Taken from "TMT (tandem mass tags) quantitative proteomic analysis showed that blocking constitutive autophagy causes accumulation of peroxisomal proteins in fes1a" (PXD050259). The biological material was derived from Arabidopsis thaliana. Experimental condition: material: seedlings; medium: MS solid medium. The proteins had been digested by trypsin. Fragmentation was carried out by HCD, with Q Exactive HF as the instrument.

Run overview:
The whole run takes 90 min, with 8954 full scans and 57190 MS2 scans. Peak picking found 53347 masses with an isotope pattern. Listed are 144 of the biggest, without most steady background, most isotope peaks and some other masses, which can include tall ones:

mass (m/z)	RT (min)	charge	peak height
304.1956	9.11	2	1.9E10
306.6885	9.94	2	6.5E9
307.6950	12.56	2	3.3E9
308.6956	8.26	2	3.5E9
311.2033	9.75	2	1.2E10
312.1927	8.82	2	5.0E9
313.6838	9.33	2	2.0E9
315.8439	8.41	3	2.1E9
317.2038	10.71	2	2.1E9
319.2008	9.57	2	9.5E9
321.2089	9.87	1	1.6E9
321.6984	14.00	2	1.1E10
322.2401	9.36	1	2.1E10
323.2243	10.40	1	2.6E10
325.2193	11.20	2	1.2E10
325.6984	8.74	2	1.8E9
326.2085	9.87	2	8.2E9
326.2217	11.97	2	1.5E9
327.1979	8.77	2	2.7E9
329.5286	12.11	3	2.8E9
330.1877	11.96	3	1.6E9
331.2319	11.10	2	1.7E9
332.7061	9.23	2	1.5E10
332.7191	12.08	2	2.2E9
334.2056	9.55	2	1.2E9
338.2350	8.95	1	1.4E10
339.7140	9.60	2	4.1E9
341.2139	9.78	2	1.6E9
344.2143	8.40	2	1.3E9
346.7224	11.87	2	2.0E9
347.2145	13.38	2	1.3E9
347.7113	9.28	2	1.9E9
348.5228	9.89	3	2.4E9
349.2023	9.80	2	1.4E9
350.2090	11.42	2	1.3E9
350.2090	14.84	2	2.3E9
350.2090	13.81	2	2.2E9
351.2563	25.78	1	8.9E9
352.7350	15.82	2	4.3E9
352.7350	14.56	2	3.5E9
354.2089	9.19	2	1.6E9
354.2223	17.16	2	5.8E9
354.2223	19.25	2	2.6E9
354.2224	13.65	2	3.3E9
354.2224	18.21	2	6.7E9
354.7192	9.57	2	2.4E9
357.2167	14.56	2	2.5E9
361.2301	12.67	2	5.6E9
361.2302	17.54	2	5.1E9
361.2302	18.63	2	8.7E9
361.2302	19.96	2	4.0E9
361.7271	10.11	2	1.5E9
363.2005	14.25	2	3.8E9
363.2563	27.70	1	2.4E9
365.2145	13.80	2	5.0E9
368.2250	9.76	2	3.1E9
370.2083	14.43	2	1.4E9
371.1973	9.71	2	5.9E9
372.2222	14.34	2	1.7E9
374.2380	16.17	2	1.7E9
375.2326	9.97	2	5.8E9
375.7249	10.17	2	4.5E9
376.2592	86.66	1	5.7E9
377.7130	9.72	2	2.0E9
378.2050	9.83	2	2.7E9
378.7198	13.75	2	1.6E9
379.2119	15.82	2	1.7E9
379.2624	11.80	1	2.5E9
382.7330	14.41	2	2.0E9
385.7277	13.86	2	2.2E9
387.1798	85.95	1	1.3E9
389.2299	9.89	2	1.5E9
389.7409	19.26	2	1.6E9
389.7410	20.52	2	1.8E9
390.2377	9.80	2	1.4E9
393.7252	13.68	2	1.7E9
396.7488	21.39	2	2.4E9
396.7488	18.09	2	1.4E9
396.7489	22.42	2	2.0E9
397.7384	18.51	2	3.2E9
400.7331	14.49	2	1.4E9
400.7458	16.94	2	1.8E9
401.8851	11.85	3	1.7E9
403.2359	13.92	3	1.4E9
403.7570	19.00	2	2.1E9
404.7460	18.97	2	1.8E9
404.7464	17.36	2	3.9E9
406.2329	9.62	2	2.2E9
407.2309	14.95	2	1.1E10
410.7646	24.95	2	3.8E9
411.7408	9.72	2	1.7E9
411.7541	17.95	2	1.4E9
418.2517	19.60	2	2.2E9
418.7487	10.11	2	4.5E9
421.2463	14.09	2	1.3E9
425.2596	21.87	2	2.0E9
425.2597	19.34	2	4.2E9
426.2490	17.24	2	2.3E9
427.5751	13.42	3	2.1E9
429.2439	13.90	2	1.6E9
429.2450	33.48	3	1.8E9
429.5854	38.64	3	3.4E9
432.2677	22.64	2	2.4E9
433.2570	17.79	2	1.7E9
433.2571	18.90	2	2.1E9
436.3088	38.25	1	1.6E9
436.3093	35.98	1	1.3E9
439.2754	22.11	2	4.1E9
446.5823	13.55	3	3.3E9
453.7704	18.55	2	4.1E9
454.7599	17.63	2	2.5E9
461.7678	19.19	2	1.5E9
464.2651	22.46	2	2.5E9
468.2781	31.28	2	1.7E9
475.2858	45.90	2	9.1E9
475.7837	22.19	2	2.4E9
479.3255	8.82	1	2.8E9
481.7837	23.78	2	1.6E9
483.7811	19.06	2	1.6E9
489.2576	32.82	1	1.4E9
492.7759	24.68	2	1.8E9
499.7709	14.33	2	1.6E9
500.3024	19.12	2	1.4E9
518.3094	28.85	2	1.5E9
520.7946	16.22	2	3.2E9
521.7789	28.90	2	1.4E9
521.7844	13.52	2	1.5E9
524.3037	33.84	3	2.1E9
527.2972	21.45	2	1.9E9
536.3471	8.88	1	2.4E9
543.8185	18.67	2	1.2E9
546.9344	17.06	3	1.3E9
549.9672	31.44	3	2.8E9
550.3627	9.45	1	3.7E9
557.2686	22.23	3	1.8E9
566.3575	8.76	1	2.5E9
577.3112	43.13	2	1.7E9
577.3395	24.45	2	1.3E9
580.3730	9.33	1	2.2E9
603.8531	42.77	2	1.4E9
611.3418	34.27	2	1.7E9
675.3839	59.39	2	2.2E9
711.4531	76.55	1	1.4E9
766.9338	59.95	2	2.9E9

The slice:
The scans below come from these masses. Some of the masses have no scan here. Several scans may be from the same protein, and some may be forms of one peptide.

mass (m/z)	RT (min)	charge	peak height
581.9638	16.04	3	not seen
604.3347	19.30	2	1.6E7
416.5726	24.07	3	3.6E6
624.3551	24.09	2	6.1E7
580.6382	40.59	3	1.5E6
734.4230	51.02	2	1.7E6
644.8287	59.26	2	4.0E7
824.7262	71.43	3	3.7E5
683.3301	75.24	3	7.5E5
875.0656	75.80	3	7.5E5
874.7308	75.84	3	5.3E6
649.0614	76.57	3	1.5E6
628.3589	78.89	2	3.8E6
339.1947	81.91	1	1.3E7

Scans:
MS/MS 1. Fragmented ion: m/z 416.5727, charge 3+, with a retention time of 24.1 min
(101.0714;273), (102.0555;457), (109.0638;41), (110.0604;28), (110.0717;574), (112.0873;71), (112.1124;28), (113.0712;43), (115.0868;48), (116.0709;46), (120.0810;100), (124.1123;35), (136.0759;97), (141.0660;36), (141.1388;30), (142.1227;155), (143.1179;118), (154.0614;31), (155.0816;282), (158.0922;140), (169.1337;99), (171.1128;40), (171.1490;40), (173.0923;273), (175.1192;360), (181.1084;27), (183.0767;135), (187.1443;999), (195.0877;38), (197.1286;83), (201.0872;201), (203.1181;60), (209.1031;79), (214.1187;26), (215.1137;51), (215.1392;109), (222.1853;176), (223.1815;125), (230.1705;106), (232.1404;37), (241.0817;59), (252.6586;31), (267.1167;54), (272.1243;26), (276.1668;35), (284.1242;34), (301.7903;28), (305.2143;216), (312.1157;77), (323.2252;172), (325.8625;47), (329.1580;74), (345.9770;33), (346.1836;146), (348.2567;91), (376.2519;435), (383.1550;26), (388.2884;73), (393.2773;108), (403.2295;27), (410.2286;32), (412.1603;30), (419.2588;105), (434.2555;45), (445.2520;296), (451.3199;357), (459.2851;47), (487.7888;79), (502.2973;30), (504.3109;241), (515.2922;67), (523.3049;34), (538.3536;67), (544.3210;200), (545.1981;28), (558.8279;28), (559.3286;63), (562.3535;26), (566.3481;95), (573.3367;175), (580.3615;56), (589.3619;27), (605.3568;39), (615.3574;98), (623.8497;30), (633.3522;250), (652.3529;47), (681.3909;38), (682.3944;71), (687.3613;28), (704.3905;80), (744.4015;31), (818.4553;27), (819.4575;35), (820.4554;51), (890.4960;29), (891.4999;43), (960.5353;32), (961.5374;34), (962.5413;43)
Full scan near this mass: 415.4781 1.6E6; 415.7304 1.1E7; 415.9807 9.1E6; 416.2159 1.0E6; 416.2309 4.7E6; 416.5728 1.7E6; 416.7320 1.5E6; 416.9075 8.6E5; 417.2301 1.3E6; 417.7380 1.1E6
Peaks accounted for: 101.0714 = Imm-Q, 102.0555 = Imm-E, 112.0873 = Imm-R-NH3, 158.0922 = y1-NH3, 175.1192 = y1, 215.1137 = y2-NH3, 232.1404 = y2, 305.2143 = tag ion, 329.1580 = y3-NH3, 346.1836 = y3, 348.2567 = a1, 376.2519 = b1, 445.2520 = y4, 504.3109 = b2, 544.3210 = y5, 605.3568 = a3, 615.3574 = y6, 633.3522 = b3, 687.3613 = b4-NH3, 704.3905 = b4, 744.4015 = y7
ID: [TMTpro]-AQEAVVNGR
Confidence in the match: confident
Source protein: ATP synthase gamma chain 1, chloroplastic (ATPC1, Q01908)

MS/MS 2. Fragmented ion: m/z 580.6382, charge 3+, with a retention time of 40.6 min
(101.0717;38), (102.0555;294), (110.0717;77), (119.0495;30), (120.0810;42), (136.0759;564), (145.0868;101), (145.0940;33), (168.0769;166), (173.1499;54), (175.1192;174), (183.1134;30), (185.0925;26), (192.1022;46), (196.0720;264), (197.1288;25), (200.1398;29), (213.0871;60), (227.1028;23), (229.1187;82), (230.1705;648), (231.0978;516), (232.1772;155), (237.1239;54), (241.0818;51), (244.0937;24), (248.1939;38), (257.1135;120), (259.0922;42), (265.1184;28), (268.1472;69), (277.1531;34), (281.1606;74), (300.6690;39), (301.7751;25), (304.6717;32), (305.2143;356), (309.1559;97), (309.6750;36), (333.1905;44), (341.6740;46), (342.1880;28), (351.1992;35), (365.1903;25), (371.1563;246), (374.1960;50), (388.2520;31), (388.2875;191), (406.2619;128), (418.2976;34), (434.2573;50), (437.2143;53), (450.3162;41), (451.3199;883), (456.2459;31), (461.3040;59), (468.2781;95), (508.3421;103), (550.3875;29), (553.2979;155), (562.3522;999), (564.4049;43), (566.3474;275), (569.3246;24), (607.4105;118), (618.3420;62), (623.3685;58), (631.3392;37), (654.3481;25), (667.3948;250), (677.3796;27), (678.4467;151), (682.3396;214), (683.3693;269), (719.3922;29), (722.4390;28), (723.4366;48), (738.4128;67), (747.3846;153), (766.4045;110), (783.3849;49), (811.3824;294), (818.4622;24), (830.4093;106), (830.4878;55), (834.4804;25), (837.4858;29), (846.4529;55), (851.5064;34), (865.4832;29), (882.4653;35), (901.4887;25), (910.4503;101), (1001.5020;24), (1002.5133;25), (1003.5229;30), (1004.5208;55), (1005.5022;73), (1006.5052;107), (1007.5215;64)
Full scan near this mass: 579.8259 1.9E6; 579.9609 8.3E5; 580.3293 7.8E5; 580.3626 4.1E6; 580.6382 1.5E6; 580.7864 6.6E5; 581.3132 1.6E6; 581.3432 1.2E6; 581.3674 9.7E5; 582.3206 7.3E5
Peaks accounted for: 102.0555 = Imm-E, 136.0759 = Imm-Y, 305.2143 = tag ion, 406.2619 = b1, 451.3199 = y1, 553.2979 = b2, 566.3474 = y2, 618.3420 = b3-CH4SO, 654.3481 = a3, 667.3948 = y3, 682.3396 = b3, 747.3846 = b4-CH4SO, 783.3849 = a4, 811.3824 = b4, 846.4529 = b5-CH4SO, 910.4503 = b5
ID: [TMTpro]-TM[Oxidation]EEVYTDK[TMTpro]
Confidence in the match: confident
Source protein: hypothetical protein (AT9943_LOCUS5795, A0A7G2E8A5)

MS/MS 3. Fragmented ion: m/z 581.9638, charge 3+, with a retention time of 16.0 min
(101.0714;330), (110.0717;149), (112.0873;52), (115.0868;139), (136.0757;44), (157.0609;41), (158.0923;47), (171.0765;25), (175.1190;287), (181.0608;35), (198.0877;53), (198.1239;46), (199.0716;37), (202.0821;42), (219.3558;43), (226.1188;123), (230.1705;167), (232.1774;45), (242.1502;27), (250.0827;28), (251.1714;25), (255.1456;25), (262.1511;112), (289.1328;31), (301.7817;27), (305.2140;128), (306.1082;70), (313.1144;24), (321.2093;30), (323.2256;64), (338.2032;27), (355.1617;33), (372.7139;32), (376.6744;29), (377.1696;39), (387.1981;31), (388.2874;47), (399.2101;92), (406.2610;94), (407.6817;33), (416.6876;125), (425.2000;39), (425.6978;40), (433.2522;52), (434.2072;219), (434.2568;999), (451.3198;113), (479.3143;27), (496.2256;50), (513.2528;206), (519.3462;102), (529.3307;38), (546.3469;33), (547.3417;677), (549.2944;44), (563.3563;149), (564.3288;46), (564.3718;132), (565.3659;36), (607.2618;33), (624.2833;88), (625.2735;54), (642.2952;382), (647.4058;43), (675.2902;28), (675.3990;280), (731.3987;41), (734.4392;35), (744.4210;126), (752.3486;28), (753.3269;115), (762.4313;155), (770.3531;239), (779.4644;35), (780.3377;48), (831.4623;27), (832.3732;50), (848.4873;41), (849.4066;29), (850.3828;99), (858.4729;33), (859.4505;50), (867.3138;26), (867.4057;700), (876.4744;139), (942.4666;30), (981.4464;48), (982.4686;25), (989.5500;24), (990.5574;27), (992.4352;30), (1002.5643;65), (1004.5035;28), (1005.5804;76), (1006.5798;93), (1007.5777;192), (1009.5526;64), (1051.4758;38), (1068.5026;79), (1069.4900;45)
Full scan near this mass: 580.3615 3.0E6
Peaks accounted for: 101.0714 = Imm-Q, 110.0717 = Imm-H, 112.0873 = Imm-R-NH3, 158.0923 = y1-NH3, 175.1190 = y1, 198.1239 = PQ-CO internal, 202.0821 = SN internal, 226.1188 = PQ internal, 242.1502 = IQ internal, 262.1511 = y2, 305.2140 = tag ion, 355.1617 = PQE internal, 376.6744 = y6-H2O++, 377.1696 = y6-NH3++, 399.2101 = y3, 406.2610 = a1, 425.2000 = y7-H2O++, 425.6978 = y7-NH3++, 434.2072 = y7++, 434.2568 = b1, 496.2256 = y4-NH3, 513.2528 = y4, 519.3462 = a2, 529.3307 = b2-H2O, 547.3417 = b2, 624.2833 = y5-H2O, 625.2735 = y5-NH3, 642.2952 = y5, 647.4058 = a3, 675.3990 = b3, 734.4392 = a4, 744.4210 = b4-H2O, 752.3486 = y6-H2O, 753.3269 = y6-NH3, 762.4313 = b4, 770.3531 = y6, 850.3828 = y7-NH3, 859.4505 = b5-NH3, 867.4057 = y7, 876.4744 = b5, 981.4464 = y8
ID: [TMTpro]-EIQSNPQENHSR selected as M+1
Confidence in the match: confident
Source protein: At4g04320 (Q66GJ2)

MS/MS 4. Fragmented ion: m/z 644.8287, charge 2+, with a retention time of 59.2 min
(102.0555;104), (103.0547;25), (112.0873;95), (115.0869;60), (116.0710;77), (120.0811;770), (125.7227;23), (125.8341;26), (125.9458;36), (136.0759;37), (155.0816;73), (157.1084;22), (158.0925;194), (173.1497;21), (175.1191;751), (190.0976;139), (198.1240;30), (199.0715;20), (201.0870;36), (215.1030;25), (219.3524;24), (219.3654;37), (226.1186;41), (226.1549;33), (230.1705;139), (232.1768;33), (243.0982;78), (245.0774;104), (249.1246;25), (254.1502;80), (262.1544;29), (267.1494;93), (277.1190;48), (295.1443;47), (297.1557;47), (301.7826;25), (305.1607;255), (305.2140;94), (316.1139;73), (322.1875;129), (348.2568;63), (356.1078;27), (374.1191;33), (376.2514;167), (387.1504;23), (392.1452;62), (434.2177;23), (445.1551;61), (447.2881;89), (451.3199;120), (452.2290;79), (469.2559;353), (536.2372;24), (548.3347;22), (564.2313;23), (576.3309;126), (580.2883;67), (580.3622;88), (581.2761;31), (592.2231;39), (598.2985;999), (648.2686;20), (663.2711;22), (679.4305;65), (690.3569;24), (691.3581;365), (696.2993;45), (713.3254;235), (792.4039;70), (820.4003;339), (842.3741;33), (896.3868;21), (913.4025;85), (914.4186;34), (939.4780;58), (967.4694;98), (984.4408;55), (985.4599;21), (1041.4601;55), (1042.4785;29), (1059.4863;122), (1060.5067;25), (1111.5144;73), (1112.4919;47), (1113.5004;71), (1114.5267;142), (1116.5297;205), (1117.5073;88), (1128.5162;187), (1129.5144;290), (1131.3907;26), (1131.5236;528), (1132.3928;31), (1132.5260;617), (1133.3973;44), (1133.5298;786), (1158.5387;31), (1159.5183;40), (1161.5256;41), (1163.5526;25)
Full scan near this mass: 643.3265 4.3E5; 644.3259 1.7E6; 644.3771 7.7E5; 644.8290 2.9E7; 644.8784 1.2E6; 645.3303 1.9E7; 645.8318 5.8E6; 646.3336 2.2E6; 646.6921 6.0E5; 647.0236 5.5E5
Peaks accounted for: 102.0555 = Imm-E, 112.0873 = Imm-R-NH3, 120.0811 = Imm-F, 157.1084 = y1-H2O, 158.0925 = y1-NH3, 175.1191 = y1, 201.0870 = AE internal, 245.0774 = ED internal, 249.1246 = EF-CO internal, 267.1494 = FF-CO internal, 277.1190 = EF internal, 295.1443 = FF internal, 305.1607 = y2-NH3, 305.2140 = tag ion, 316.1139 = AED internal, 322.1875 = y2, 348.2568 = a1, 356.1078 = EDE-H2O internal, 374.1191 = EDE internal, 376.2514 = b1, 392.1452 = DEF internal, 445.1551 = AEDE internal, 447.2881 = b2, 452.2290 = y3-NH3, 469.2559 = y3, 548.3347 = a3, 576.3309 = b3, 580.2883 = y4-H2O, 581.2761 = y4-NH3, 598.2985 = y4, 691.3581 = b4, 696.2993 = y5-NH3, 713.3254 = y5, 792.4039 = a5, 820.4003 = b5, 842.3741 = y6, 896.3868 = y7-NH3, 913.4025 = y7, 939.4780 = a6, 967.4694 = b6
ID: [TMTpro]-AAEDEFFR
Confidence in the match: confident
Source protein: ATP synthase gamma chain 1, chloroplastic (ATPC1, Q01908)

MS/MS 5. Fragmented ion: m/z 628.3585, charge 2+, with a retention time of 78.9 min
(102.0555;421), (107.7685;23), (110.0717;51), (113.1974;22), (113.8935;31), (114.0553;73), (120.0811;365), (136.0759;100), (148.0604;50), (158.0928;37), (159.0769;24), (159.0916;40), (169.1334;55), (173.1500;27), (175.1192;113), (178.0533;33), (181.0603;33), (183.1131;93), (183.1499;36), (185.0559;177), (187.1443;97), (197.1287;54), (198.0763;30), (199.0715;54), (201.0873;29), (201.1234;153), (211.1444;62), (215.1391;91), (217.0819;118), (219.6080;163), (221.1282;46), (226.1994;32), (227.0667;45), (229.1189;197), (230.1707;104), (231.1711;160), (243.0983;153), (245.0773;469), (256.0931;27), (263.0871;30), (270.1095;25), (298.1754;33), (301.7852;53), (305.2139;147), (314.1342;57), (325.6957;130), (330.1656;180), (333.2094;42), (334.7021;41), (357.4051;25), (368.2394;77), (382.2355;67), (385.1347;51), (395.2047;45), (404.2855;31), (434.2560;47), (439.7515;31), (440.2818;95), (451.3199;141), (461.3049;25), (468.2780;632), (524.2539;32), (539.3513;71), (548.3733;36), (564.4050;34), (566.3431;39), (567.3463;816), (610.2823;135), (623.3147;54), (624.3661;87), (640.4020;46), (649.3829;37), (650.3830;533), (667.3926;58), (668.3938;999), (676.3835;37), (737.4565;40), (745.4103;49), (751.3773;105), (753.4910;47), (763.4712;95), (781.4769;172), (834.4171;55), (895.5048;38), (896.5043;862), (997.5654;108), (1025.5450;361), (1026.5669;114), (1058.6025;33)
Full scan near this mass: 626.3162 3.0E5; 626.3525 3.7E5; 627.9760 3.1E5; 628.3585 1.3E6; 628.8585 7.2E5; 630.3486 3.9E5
Peaks accounted for: 102.0555 = Imm-E, 136.0759 = Imm-Y, 183.1131 = VT-H2O internal, 187.1443 = TI-CO internal, 197.1287 = TI-H2O internal, 201.1234 = VT internal, 215.1391 = TI internal, 217.0819 = DE-CO internal, 227.0667 = DE-H2O internal, 229.1189 = ID internal, 231.1711 = y2, 245.0773 = DE internal, 305.2139 = tag ion, 330.1656 = TID internal, 440.2818 = a1, 468.2780 = b1, 539.3513 = a2, 567.3463 = b2, 640.4020 = a3, 650.3830 = b3-H2O, 668.3938 = b3, 763.4712 = b4-H2O, 781.4769 = b4, 896.5043 = b5, 1025.5450 = b6
ID: [TMTpro]-YVTIDEVL
Confidence in the match: leaning
Source protein: Oxidoreductase family protein (At4g17370, A0A178UTZ7), if the peptide is right

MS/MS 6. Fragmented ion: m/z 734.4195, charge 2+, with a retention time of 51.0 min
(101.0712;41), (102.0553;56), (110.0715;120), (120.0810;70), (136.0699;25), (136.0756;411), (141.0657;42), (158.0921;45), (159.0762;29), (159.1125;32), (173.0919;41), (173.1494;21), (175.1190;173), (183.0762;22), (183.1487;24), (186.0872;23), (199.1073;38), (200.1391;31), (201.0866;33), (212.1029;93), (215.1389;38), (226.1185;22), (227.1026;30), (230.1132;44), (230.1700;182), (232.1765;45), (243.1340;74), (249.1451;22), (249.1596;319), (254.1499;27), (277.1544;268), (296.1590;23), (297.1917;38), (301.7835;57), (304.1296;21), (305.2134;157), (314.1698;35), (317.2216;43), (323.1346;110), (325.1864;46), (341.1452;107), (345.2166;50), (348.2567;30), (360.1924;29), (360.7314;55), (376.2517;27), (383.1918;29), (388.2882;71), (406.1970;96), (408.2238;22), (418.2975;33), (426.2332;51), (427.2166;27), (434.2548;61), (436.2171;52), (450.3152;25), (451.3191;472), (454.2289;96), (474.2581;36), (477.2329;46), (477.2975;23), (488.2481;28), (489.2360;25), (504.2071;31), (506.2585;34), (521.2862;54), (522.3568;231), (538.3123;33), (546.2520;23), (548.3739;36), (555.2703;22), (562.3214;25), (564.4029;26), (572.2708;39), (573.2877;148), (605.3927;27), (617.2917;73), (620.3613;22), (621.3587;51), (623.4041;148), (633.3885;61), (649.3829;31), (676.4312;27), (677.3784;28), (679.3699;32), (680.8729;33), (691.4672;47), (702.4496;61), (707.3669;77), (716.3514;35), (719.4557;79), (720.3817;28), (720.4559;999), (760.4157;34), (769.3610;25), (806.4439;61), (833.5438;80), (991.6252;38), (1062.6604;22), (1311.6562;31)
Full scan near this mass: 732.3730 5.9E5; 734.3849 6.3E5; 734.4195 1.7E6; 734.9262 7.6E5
Peaks accounted for: 102.0553 = Imm-E, 136.0756 = Imm-Y, 141.0657 = GT-H2O internal, 159.0762 = GT internal, 173.0919 = TA internal, 183.0762 = EA-H2O internal, 199.1073 = PT internal, 201.0866 = EA internal, 212.1029 = AGT-H2O internal, 215.1389 = TL internal, 230.1132 = AGT internal, 243.1340 = LE internal, 249.1596 = a2, 277.1544 = b2, 296.1590 = LEA-H2O internal, 305.2134 = tag ion, 314.1698 = LEA internal, 406.1970 = b3, 451.3191 = y1, 477.2329 = b4, 522.3568 = y2, 605.3927 = y3-H2O, 617.2917 = b6-H2O, 623.4041 = y3, 702.4496 = y4-H2O, 720.4559 = y4, 833.5438 = y5
ID: YLEAGTLPTAK[TMTpro]
Confidence in the match: confident
Source protein: ATP synthase gamma chain 1, chloroplastic (ATPC1, Q01908)

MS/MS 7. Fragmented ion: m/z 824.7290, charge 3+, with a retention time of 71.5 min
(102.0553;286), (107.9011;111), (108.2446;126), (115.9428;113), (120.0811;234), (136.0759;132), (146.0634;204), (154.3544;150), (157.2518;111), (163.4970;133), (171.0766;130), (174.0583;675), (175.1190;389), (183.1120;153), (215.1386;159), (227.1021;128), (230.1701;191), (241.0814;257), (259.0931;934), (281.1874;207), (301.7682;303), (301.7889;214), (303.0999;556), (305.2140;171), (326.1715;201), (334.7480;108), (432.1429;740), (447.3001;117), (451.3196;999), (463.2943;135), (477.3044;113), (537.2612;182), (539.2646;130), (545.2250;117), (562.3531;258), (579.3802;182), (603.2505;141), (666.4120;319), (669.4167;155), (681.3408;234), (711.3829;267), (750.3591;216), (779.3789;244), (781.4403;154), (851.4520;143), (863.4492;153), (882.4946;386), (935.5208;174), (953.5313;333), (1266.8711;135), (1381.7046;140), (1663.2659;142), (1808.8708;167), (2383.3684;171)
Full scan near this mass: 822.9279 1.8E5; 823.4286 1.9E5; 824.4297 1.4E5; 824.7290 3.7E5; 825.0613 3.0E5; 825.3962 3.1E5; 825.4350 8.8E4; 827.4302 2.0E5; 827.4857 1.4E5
Peaks accounted for: 102.0553 = Imm-E, 146.0634 = a1, 174.0583 = b1, 215.1386 = IT internal, 241.0814 = EE-H2O internal, 259.0931 = EE internal, 303.0999 = b2, 305.2140 = tag ion, 432.1429 = b3, 451.3196 = y1, 545.2250 = b4, 562.3531 = y2-NH3, 579.3802 = y2, 666.4120 = y3, 781.4403 = y4, 882.4946 = y5, 935.5208 = y6-H2O, 953.5313 = y6, 1808.8708 = y14-H2O
ID: [Acetyl]-MEEITDGVNNM[Oxidation]NLATDSQK[TMTpro]
Confidence in the match: fairly confident
Source protein: Uncharacterized protein At2g34160 (At2g34160, O22969)

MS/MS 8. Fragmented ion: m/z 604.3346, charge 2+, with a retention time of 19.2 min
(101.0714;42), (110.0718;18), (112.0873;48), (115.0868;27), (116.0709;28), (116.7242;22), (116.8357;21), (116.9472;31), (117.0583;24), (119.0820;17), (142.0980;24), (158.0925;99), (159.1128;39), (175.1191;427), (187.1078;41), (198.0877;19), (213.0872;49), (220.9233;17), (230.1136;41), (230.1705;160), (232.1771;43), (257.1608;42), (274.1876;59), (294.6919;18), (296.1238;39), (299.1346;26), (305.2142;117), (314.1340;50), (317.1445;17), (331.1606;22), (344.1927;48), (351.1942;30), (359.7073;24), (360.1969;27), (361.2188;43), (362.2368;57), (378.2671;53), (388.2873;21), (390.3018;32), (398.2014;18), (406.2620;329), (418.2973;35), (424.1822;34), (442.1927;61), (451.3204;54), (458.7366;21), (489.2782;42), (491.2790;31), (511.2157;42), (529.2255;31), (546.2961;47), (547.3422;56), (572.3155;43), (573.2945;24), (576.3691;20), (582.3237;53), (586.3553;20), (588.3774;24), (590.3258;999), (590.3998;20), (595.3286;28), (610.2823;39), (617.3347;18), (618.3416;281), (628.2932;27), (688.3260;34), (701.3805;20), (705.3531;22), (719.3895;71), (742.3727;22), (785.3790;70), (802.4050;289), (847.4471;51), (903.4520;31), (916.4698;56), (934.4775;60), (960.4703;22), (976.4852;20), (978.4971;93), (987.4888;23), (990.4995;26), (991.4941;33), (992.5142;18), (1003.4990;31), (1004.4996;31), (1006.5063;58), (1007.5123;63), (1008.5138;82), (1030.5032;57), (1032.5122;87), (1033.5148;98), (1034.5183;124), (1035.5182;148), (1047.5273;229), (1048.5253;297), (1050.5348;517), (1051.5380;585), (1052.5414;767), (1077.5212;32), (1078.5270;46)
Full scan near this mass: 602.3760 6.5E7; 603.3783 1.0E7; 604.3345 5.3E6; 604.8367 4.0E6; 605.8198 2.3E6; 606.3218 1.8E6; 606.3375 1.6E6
Peaks accounted for: 101.0714 = Imm-Q, 112.0873 = Imm-R-NH3, 158.0925 = y1-NH3, 175.1191 = y1, 257.1608 = y2-NH3, 274.1876 = y2, 296.1238 = PDT-H2O internal, 299.1346 = TQS-H2O internal, 305.2142 = tag ion, 314.1340 = PDT internal, 317.1445 = TQS internal, 344.1927 = y3-NH3, 361.2188 = y3, 378.2671 = a1, 406.2620 = b1, 442.1927 = PDTQ internal, 489.2782 = y4, 529.2255 = PDTQS internal, 572.3155 = y5-H2O, 573.2945 = y5-NH3, 590.3258 = y5, 595.3286 = parent-H2O++, 618.3416 = b3, 628.2932 = PDTQSV internal, 688.3260 = y6-NH3, 701.3805 = b4-H2O, 705.3531 = y6, 719.3895 = b4, 785.3790 = y7-NH3, 802.4050 = y7, 847.4471 = b5, 916.4698 = b6-H2O, 934.4775 = b6
ID: [TMTpro]-TPDTQSVR
Confidence in the match: confident
Source protein: Cellulose synthase (AT9943_LOCUS17311, A0A7G2F7Q9)

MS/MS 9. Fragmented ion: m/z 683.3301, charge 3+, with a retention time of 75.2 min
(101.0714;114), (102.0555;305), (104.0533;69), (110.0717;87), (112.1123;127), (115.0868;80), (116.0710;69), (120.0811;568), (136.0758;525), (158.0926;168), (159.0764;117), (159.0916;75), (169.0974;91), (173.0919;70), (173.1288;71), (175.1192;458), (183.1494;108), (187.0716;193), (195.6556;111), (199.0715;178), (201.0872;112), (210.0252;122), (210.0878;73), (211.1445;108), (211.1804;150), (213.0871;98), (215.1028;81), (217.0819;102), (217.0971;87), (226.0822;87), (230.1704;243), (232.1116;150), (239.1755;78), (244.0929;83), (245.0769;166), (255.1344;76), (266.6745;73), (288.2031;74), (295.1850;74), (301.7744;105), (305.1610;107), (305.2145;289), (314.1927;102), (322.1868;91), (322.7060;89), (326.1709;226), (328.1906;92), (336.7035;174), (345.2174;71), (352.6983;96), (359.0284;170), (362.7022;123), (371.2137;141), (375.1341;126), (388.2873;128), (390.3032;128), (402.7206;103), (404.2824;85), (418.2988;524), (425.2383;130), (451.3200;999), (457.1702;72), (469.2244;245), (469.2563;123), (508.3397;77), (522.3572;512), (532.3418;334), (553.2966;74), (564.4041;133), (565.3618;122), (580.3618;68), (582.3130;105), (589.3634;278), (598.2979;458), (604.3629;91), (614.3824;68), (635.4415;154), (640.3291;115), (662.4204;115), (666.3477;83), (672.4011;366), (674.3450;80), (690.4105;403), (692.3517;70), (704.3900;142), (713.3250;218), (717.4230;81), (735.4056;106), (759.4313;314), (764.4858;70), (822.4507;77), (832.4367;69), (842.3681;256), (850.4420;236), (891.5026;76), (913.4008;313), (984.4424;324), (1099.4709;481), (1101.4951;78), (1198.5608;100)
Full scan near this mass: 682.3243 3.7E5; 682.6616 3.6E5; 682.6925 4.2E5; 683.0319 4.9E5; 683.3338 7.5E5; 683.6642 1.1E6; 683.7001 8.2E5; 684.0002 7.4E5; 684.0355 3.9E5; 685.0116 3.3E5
Relative to scan 4, this peptide measures about 759.33 Da heavier. The peaks in common include scan 4's y1, y2, y3, y4, y5, y6 and y7.
Peaks accounted for: 102.0555 = Imm-E, 120.0811 = Imm-F, 158.0926 = y1-NH3, 175.1192 = y1, 305.1610 = y2-NH3, 305.2145 = tag ion, 322.1868 = y2, 375.1341 = C[Carbamidomethyl]VD internal, 390.3032 = a1, 418.2988 = b1, 469.2563 = y3, 532.3418 = b2, 589.3634 = b3, 598.2979 = y4, 662.4204 = a4, 672.4011 = b4-H2O, 690.4105 = b4, 713.3250 = y5, 822.4507 = a5, 832.4367 = b5-H2O, 842.3681 = y6, 850.4420 = b5, 913.4008 = y7, 984.4424 = y8, 1099.4709 = y9
ID: [TMTpro]-INGTC[Carbamidomethyl]VDAAEDEFFR
Confidence in the match: confident
Source protein: ATP synthase gamma chain 1, chloroplastic (ATPC1, Q01908)

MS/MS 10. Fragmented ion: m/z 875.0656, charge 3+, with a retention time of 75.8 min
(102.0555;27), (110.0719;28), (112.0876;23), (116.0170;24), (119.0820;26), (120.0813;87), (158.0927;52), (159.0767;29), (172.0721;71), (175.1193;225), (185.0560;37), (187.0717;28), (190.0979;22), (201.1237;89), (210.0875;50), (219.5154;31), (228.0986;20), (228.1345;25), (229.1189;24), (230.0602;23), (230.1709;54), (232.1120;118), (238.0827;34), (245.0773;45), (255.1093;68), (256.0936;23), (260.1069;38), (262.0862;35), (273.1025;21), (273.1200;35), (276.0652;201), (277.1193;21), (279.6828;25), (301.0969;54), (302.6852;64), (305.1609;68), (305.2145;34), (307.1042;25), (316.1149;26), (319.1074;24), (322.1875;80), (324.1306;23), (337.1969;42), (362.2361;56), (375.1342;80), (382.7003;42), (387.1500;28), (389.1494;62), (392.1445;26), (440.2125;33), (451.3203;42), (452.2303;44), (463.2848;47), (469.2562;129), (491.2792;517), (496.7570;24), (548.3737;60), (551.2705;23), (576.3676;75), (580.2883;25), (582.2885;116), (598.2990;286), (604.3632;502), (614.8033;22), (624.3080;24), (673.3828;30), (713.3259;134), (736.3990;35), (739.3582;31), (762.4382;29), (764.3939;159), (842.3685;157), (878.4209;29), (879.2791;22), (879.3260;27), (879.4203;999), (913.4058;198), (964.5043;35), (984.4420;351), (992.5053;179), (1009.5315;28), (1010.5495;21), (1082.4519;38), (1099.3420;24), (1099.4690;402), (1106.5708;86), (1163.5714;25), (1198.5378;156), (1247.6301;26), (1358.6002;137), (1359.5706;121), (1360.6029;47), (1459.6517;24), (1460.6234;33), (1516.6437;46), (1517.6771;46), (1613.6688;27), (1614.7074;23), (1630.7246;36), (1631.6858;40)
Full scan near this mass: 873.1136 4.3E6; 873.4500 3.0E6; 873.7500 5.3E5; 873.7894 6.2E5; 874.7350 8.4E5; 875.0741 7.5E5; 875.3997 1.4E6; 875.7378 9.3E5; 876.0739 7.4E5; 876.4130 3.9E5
Peaks accounted for: 102.0555 = Imm-E, 112.0876 = Imm-R-NH3, 120.0813 = Imm-F, 158.0927 = y1-NH3, 159.0767 = GT internal, 172.0721 = NG internal, 175.1193 = y1, 187.0717 = DA internal, 201.1237 = DI-CO internal, 228.1345 = IN internal, 229.1189 = DI internal, 232.1120 = C[Carbamidomethyl]V-CO internal, 245.0773 = ED internal, 255.1093 = NGT-H2O internal, 260.1069 = C[Carbamidomethyl]V internal, 262.0862 = TC[Carbamidomethyl] internal, 273.1200 = NGT internal, 276.0652 = C[Carbamidomethyl]D internal, 277.1193 = EF internal, 301.0969 = GTC[Carbamidomethyl]-H2O internal, 305.1609 = y2-NH3, 305.2145 = tag ion, 316.1149 = AED internal, 319.1074 = GTC[Carbamidomethyl] internal, 322.1875 = y2, 362.2361 = b1, 375.1342 = C[Carbamidomethyl]VD internal, 387.1500 = DAAE internal, 389.1494 = IC[Carbamidomethyl]D internal, 392.1445 = DEF internal, 452.2303 = y3-NH3, 463.2848 = a2, 469.2562 = y3, 491.2792 = b2, 576.3676 = a3, 580.2883 = y4-H2O, 598.2990 = y4, 604.3632 = b3, 713.3259 = y5, 736.3990 = a4, 764.3939 = b4, 842.3685 = y6, 879.4203 = b5, 913.4058 = y7, 964.5043 = a6, 984.4420 = y8, 992.5053 = b6, 1082.4519 = y9-NH3, 1099.4690 = y9, 1163.5714 = b8, 1198.5378 = y10, 1516.6437 = y13, 1613.6688 = y14-NH3
ID: [TMTpro]-GEIC[Carbamidomethyl]DINGTC[Carbamidomethyl]VDAAEDEFFR selected as M+1
Confidence in the match: confident
Source protein: ATP synthase gamma chain 1, chloroplastic (ATPC1, Q01908)

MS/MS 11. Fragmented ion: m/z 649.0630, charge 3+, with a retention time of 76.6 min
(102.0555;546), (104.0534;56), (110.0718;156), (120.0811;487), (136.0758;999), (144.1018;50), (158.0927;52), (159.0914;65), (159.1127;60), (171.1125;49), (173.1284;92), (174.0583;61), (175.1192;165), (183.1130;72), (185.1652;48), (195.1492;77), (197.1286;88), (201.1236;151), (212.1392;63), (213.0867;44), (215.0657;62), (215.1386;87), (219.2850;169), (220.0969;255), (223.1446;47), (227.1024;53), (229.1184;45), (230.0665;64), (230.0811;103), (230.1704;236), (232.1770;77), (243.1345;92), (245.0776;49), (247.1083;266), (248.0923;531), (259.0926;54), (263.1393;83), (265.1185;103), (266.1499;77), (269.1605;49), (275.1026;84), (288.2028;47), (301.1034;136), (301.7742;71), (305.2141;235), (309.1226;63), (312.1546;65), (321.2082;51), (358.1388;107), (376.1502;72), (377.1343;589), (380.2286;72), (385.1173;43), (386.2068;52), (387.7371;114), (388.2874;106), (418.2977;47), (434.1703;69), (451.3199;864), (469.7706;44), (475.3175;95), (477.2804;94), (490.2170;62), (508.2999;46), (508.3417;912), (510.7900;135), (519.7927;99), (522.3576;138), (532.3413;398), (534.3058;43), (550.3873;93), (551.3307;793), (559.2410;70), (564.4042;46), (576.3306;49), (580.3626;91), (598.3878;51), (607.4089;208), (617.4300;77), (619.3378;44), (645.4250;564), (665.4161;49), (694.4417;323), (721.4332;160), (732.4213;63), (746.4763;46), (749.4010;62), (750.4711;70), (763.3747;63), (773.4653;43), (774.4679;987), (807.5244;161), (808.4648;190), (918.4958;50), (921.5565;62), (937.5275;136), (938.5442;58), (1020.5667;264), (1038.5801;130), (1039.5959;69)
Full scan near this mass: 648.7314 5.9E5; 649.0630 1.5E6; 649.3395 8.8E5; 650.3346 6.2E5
Peaks accounted for: 102.0555 = Imm-E, 136.0758 = Imm-Y, 305.2141 = tag ion, 451.3199 = y1, 475.3175 = b2, 508.3417 = y2, 532.3413 = b3, 607.4089 = y3, 617.4300 = a4, 645.4250 = b4, 694.4417 = y4, 746.4763 = a5, 774.4679 = b5, 807.5244 = y5, 937.5275 = b6, 1020.5667 = b7-H2O, 1038.5801 = b7
ID: [TMTpro]-GLGLEYTVISVGK[TMTpro] selected as M+1
Confidence in the match: confident
Source protein: ATP synthase gamma chain 1, chloroplastic (ATPC1, Q01908)

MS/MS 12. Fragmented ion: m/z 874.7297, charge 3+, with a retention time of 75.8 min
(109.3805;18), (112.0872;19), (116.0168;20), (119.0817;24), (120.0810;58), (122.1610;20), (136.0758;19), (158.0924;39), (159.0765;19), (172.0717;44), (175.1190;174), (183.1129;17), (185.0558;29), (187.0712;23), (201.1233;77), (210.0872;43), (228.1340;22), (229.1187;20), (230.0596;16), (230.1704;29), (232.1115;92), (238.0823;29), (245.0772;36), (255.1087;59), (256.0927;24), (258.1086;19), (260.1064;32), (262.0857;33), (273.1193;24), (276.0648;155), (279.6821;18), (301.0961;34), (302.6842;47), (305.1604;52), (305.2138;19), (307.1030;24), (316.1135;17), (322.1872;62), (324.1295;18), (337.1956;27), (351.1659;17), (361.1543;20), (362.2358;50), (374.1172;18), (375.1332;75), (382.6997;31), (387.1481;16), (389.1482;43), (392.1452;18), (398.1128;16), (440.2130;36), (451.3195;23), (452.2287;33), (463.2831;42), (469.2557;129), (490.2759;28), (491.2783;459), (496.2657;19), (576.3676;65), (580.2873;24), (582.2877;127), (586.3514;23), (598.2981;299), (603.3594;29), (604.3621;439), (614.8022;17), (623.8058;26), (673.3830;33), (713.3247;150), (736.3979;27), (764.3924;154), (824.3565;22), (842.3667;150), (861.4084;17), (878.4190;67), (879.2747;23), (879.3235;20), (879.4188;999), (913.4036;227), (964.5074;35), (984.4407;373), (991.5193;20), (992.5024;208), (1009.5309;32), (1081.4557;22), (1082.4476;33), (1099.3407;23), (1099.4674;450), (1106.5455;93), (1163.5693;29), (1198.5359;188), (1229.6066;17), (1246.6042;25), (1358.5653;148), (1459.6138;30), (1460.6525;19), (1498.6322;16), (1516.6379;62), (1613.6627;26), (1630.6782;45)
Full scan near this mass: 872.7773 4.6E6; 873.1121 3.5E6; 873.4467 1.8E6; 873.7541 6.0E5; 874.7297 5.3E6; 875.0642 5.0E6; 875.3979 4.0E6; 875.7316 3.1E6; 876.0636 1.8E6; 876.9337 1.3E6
Relative to scan 9, the neutral mass is about 574.20 Da heavier. Shared peaks include that scan's y2, y3, y4, y5, y6, y7, y8 and y9. Shifted by that mass: scan 9's b1 to 992.5024 (b6 here), b2 to 1106.5455 (b7 here), b3 to 1163.5693 (b8 here).
Peaks accounted for: 112.0872 = Imm-R-NH3, 120.0810 = Imm-F, 158.0924 = y1-NH3, 159.0765 = GT internal, 172.0717 = NG internal, 175.1190 = y1, 187.0712 = DA internal, 201.1233 = DI-CO internal, 228.1340 = IN internal, 229.1187 = DI internal, 232.1115 = C[Carbamidomethyl]V-CO internal, 245.0772 = ED internal, 255.1087 = NGT-H2O internal, 258.1086 = DAA internal, 260.1064 = C[Carbamidomethyl]V internal, 262.0857 = TC[Carbamidomethyl] internal, 273.1193 = NGT internal, 276.0648 = C[Carbamidomethyl]D internal, 305.1604 = y2-NH3, 305.2138 = tag ion, 316.1135 = AED internal, 322.1872 = y2, 361.1543 = TC[Carbamidomethyl]V internal, 362.2358 = b1, 374.1172 = EDE internal, 375.1332 = C[Carbamidomethyl]VD internal, 387.1481 = DAAE internal, 389.1482 = IC[Carbamidomethyl]D internal, 392.1452 = DEF internal, 452.2287 = y3-NH3, 463.2831 = a2, 469.2557 = y3, 491.2783 = b2, 576.3676 = a3, 580.2873 = y4-H2O, 586.3514 = b3-H2O, 598.2981 = y4, 604.3621 = b3, 713.3247 = y5, 736.3979 = a4, 764.3924 = b4, 824.3565 = y6-H2O, 842.3667 = y6, 861.4084 = b5-H2O, 879.4188 = b5, 913.4036 = y7, 964.5074 = a6, 984.4407 = y8, 992.5024 = b6, 1081.4557 = y9-H2O, 1082.4476 = y9-NH3, 1099.4674 = y9, 1106.5455 = b7, 1163.5693 = b8, 1198.5359 = y10, 1246.6042 = b9-H2O, 1358.5653 = y11, 1459.6138 = y12, 1498.6322 = y13-H2O, 1516.6379 = y13, 1613.6627 = y14-NH3, 1630.6782 = y14
ID: [TMTpro]-GEIC[Carbamidomethyl]DINGTC[Carbamidomethyl]VDAAEDEFFR
Confidence in the match: confident
Source protein: ATP synthase gamma chain 1, chloroplastic (ATPC1, Q01908)

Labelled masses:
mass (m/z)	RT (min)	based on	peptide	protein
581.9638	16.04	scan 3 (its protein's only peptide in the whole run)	[TMTpro]-EIQSNPQENHSR selected as M+1	At4g04320 (Q66GJ2) (rests on one peptide)
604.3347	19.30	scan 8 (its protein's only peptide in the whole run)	[TMTpro]-TPDTQSVR	Cellulose synthase (A0A7G2F7Q9) (rests on one peptide)
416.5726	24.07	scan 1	[TMTpro]-AQEAVVNGR	ATPC1
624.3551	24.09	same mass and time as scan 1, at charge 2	[TMTpro]-AQEAVVNGR	ATPC1
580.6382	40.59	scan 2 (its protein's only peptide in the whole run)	[TMTpro]-TM[Oxidation]EEVYTDK[TMTpro]	hypothetical protein (A0A7G2E8A5) (rests on one peptide)
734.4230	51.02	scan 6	YLEAGTLPTAK[TMTpro]	ATPC1
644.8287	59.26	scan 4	[TMTpro]-AAEDEFFR	ATPC1
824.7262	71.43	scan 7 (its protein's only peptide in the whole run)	[Acetyl]-MEEITDGVNNM[Oxidation]NLATDSQK[TMTpro]	At2g34160 (rests on one peptide)
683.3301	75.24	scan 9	[TMTpro]-INGTC[Carbamidomethyl]VDAAEDEFFR	ATPC1
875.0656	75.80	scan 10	[TMTpro]-GEIC[Carbamidomethyl]DINGTC[Carbamidomethyl]VDAAEDEFFR selected as M+1	ATPC1
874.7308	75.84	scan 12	[TMTpro]-GEIC[Carbamidomethyl]DINGTC[Carbamidomethyl]VDAAEDEFFR	ATPC1
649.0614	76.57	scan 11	[TMTpro]-GLGLEYTVISVGK[TMTpro] selected as M+1	ATPC1
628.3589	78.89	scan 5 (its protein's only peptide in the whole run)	[TMTpro]-YVTIDEVL (uncertain)	Oxidoreductase family protein (A0A178UTZ7), if the peptide is right (rests on one peptide)
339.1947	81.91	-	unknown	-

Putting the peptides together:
- Scans 1, 4, 6, 9, 10, 11 and 12: 6 peptides of ATP synthase gamma chain 1, chloroplastic (ATPC1, Q01908). These scans cover residues 84-92, 159-171, 188-198 and 246-265 of its 373 residues.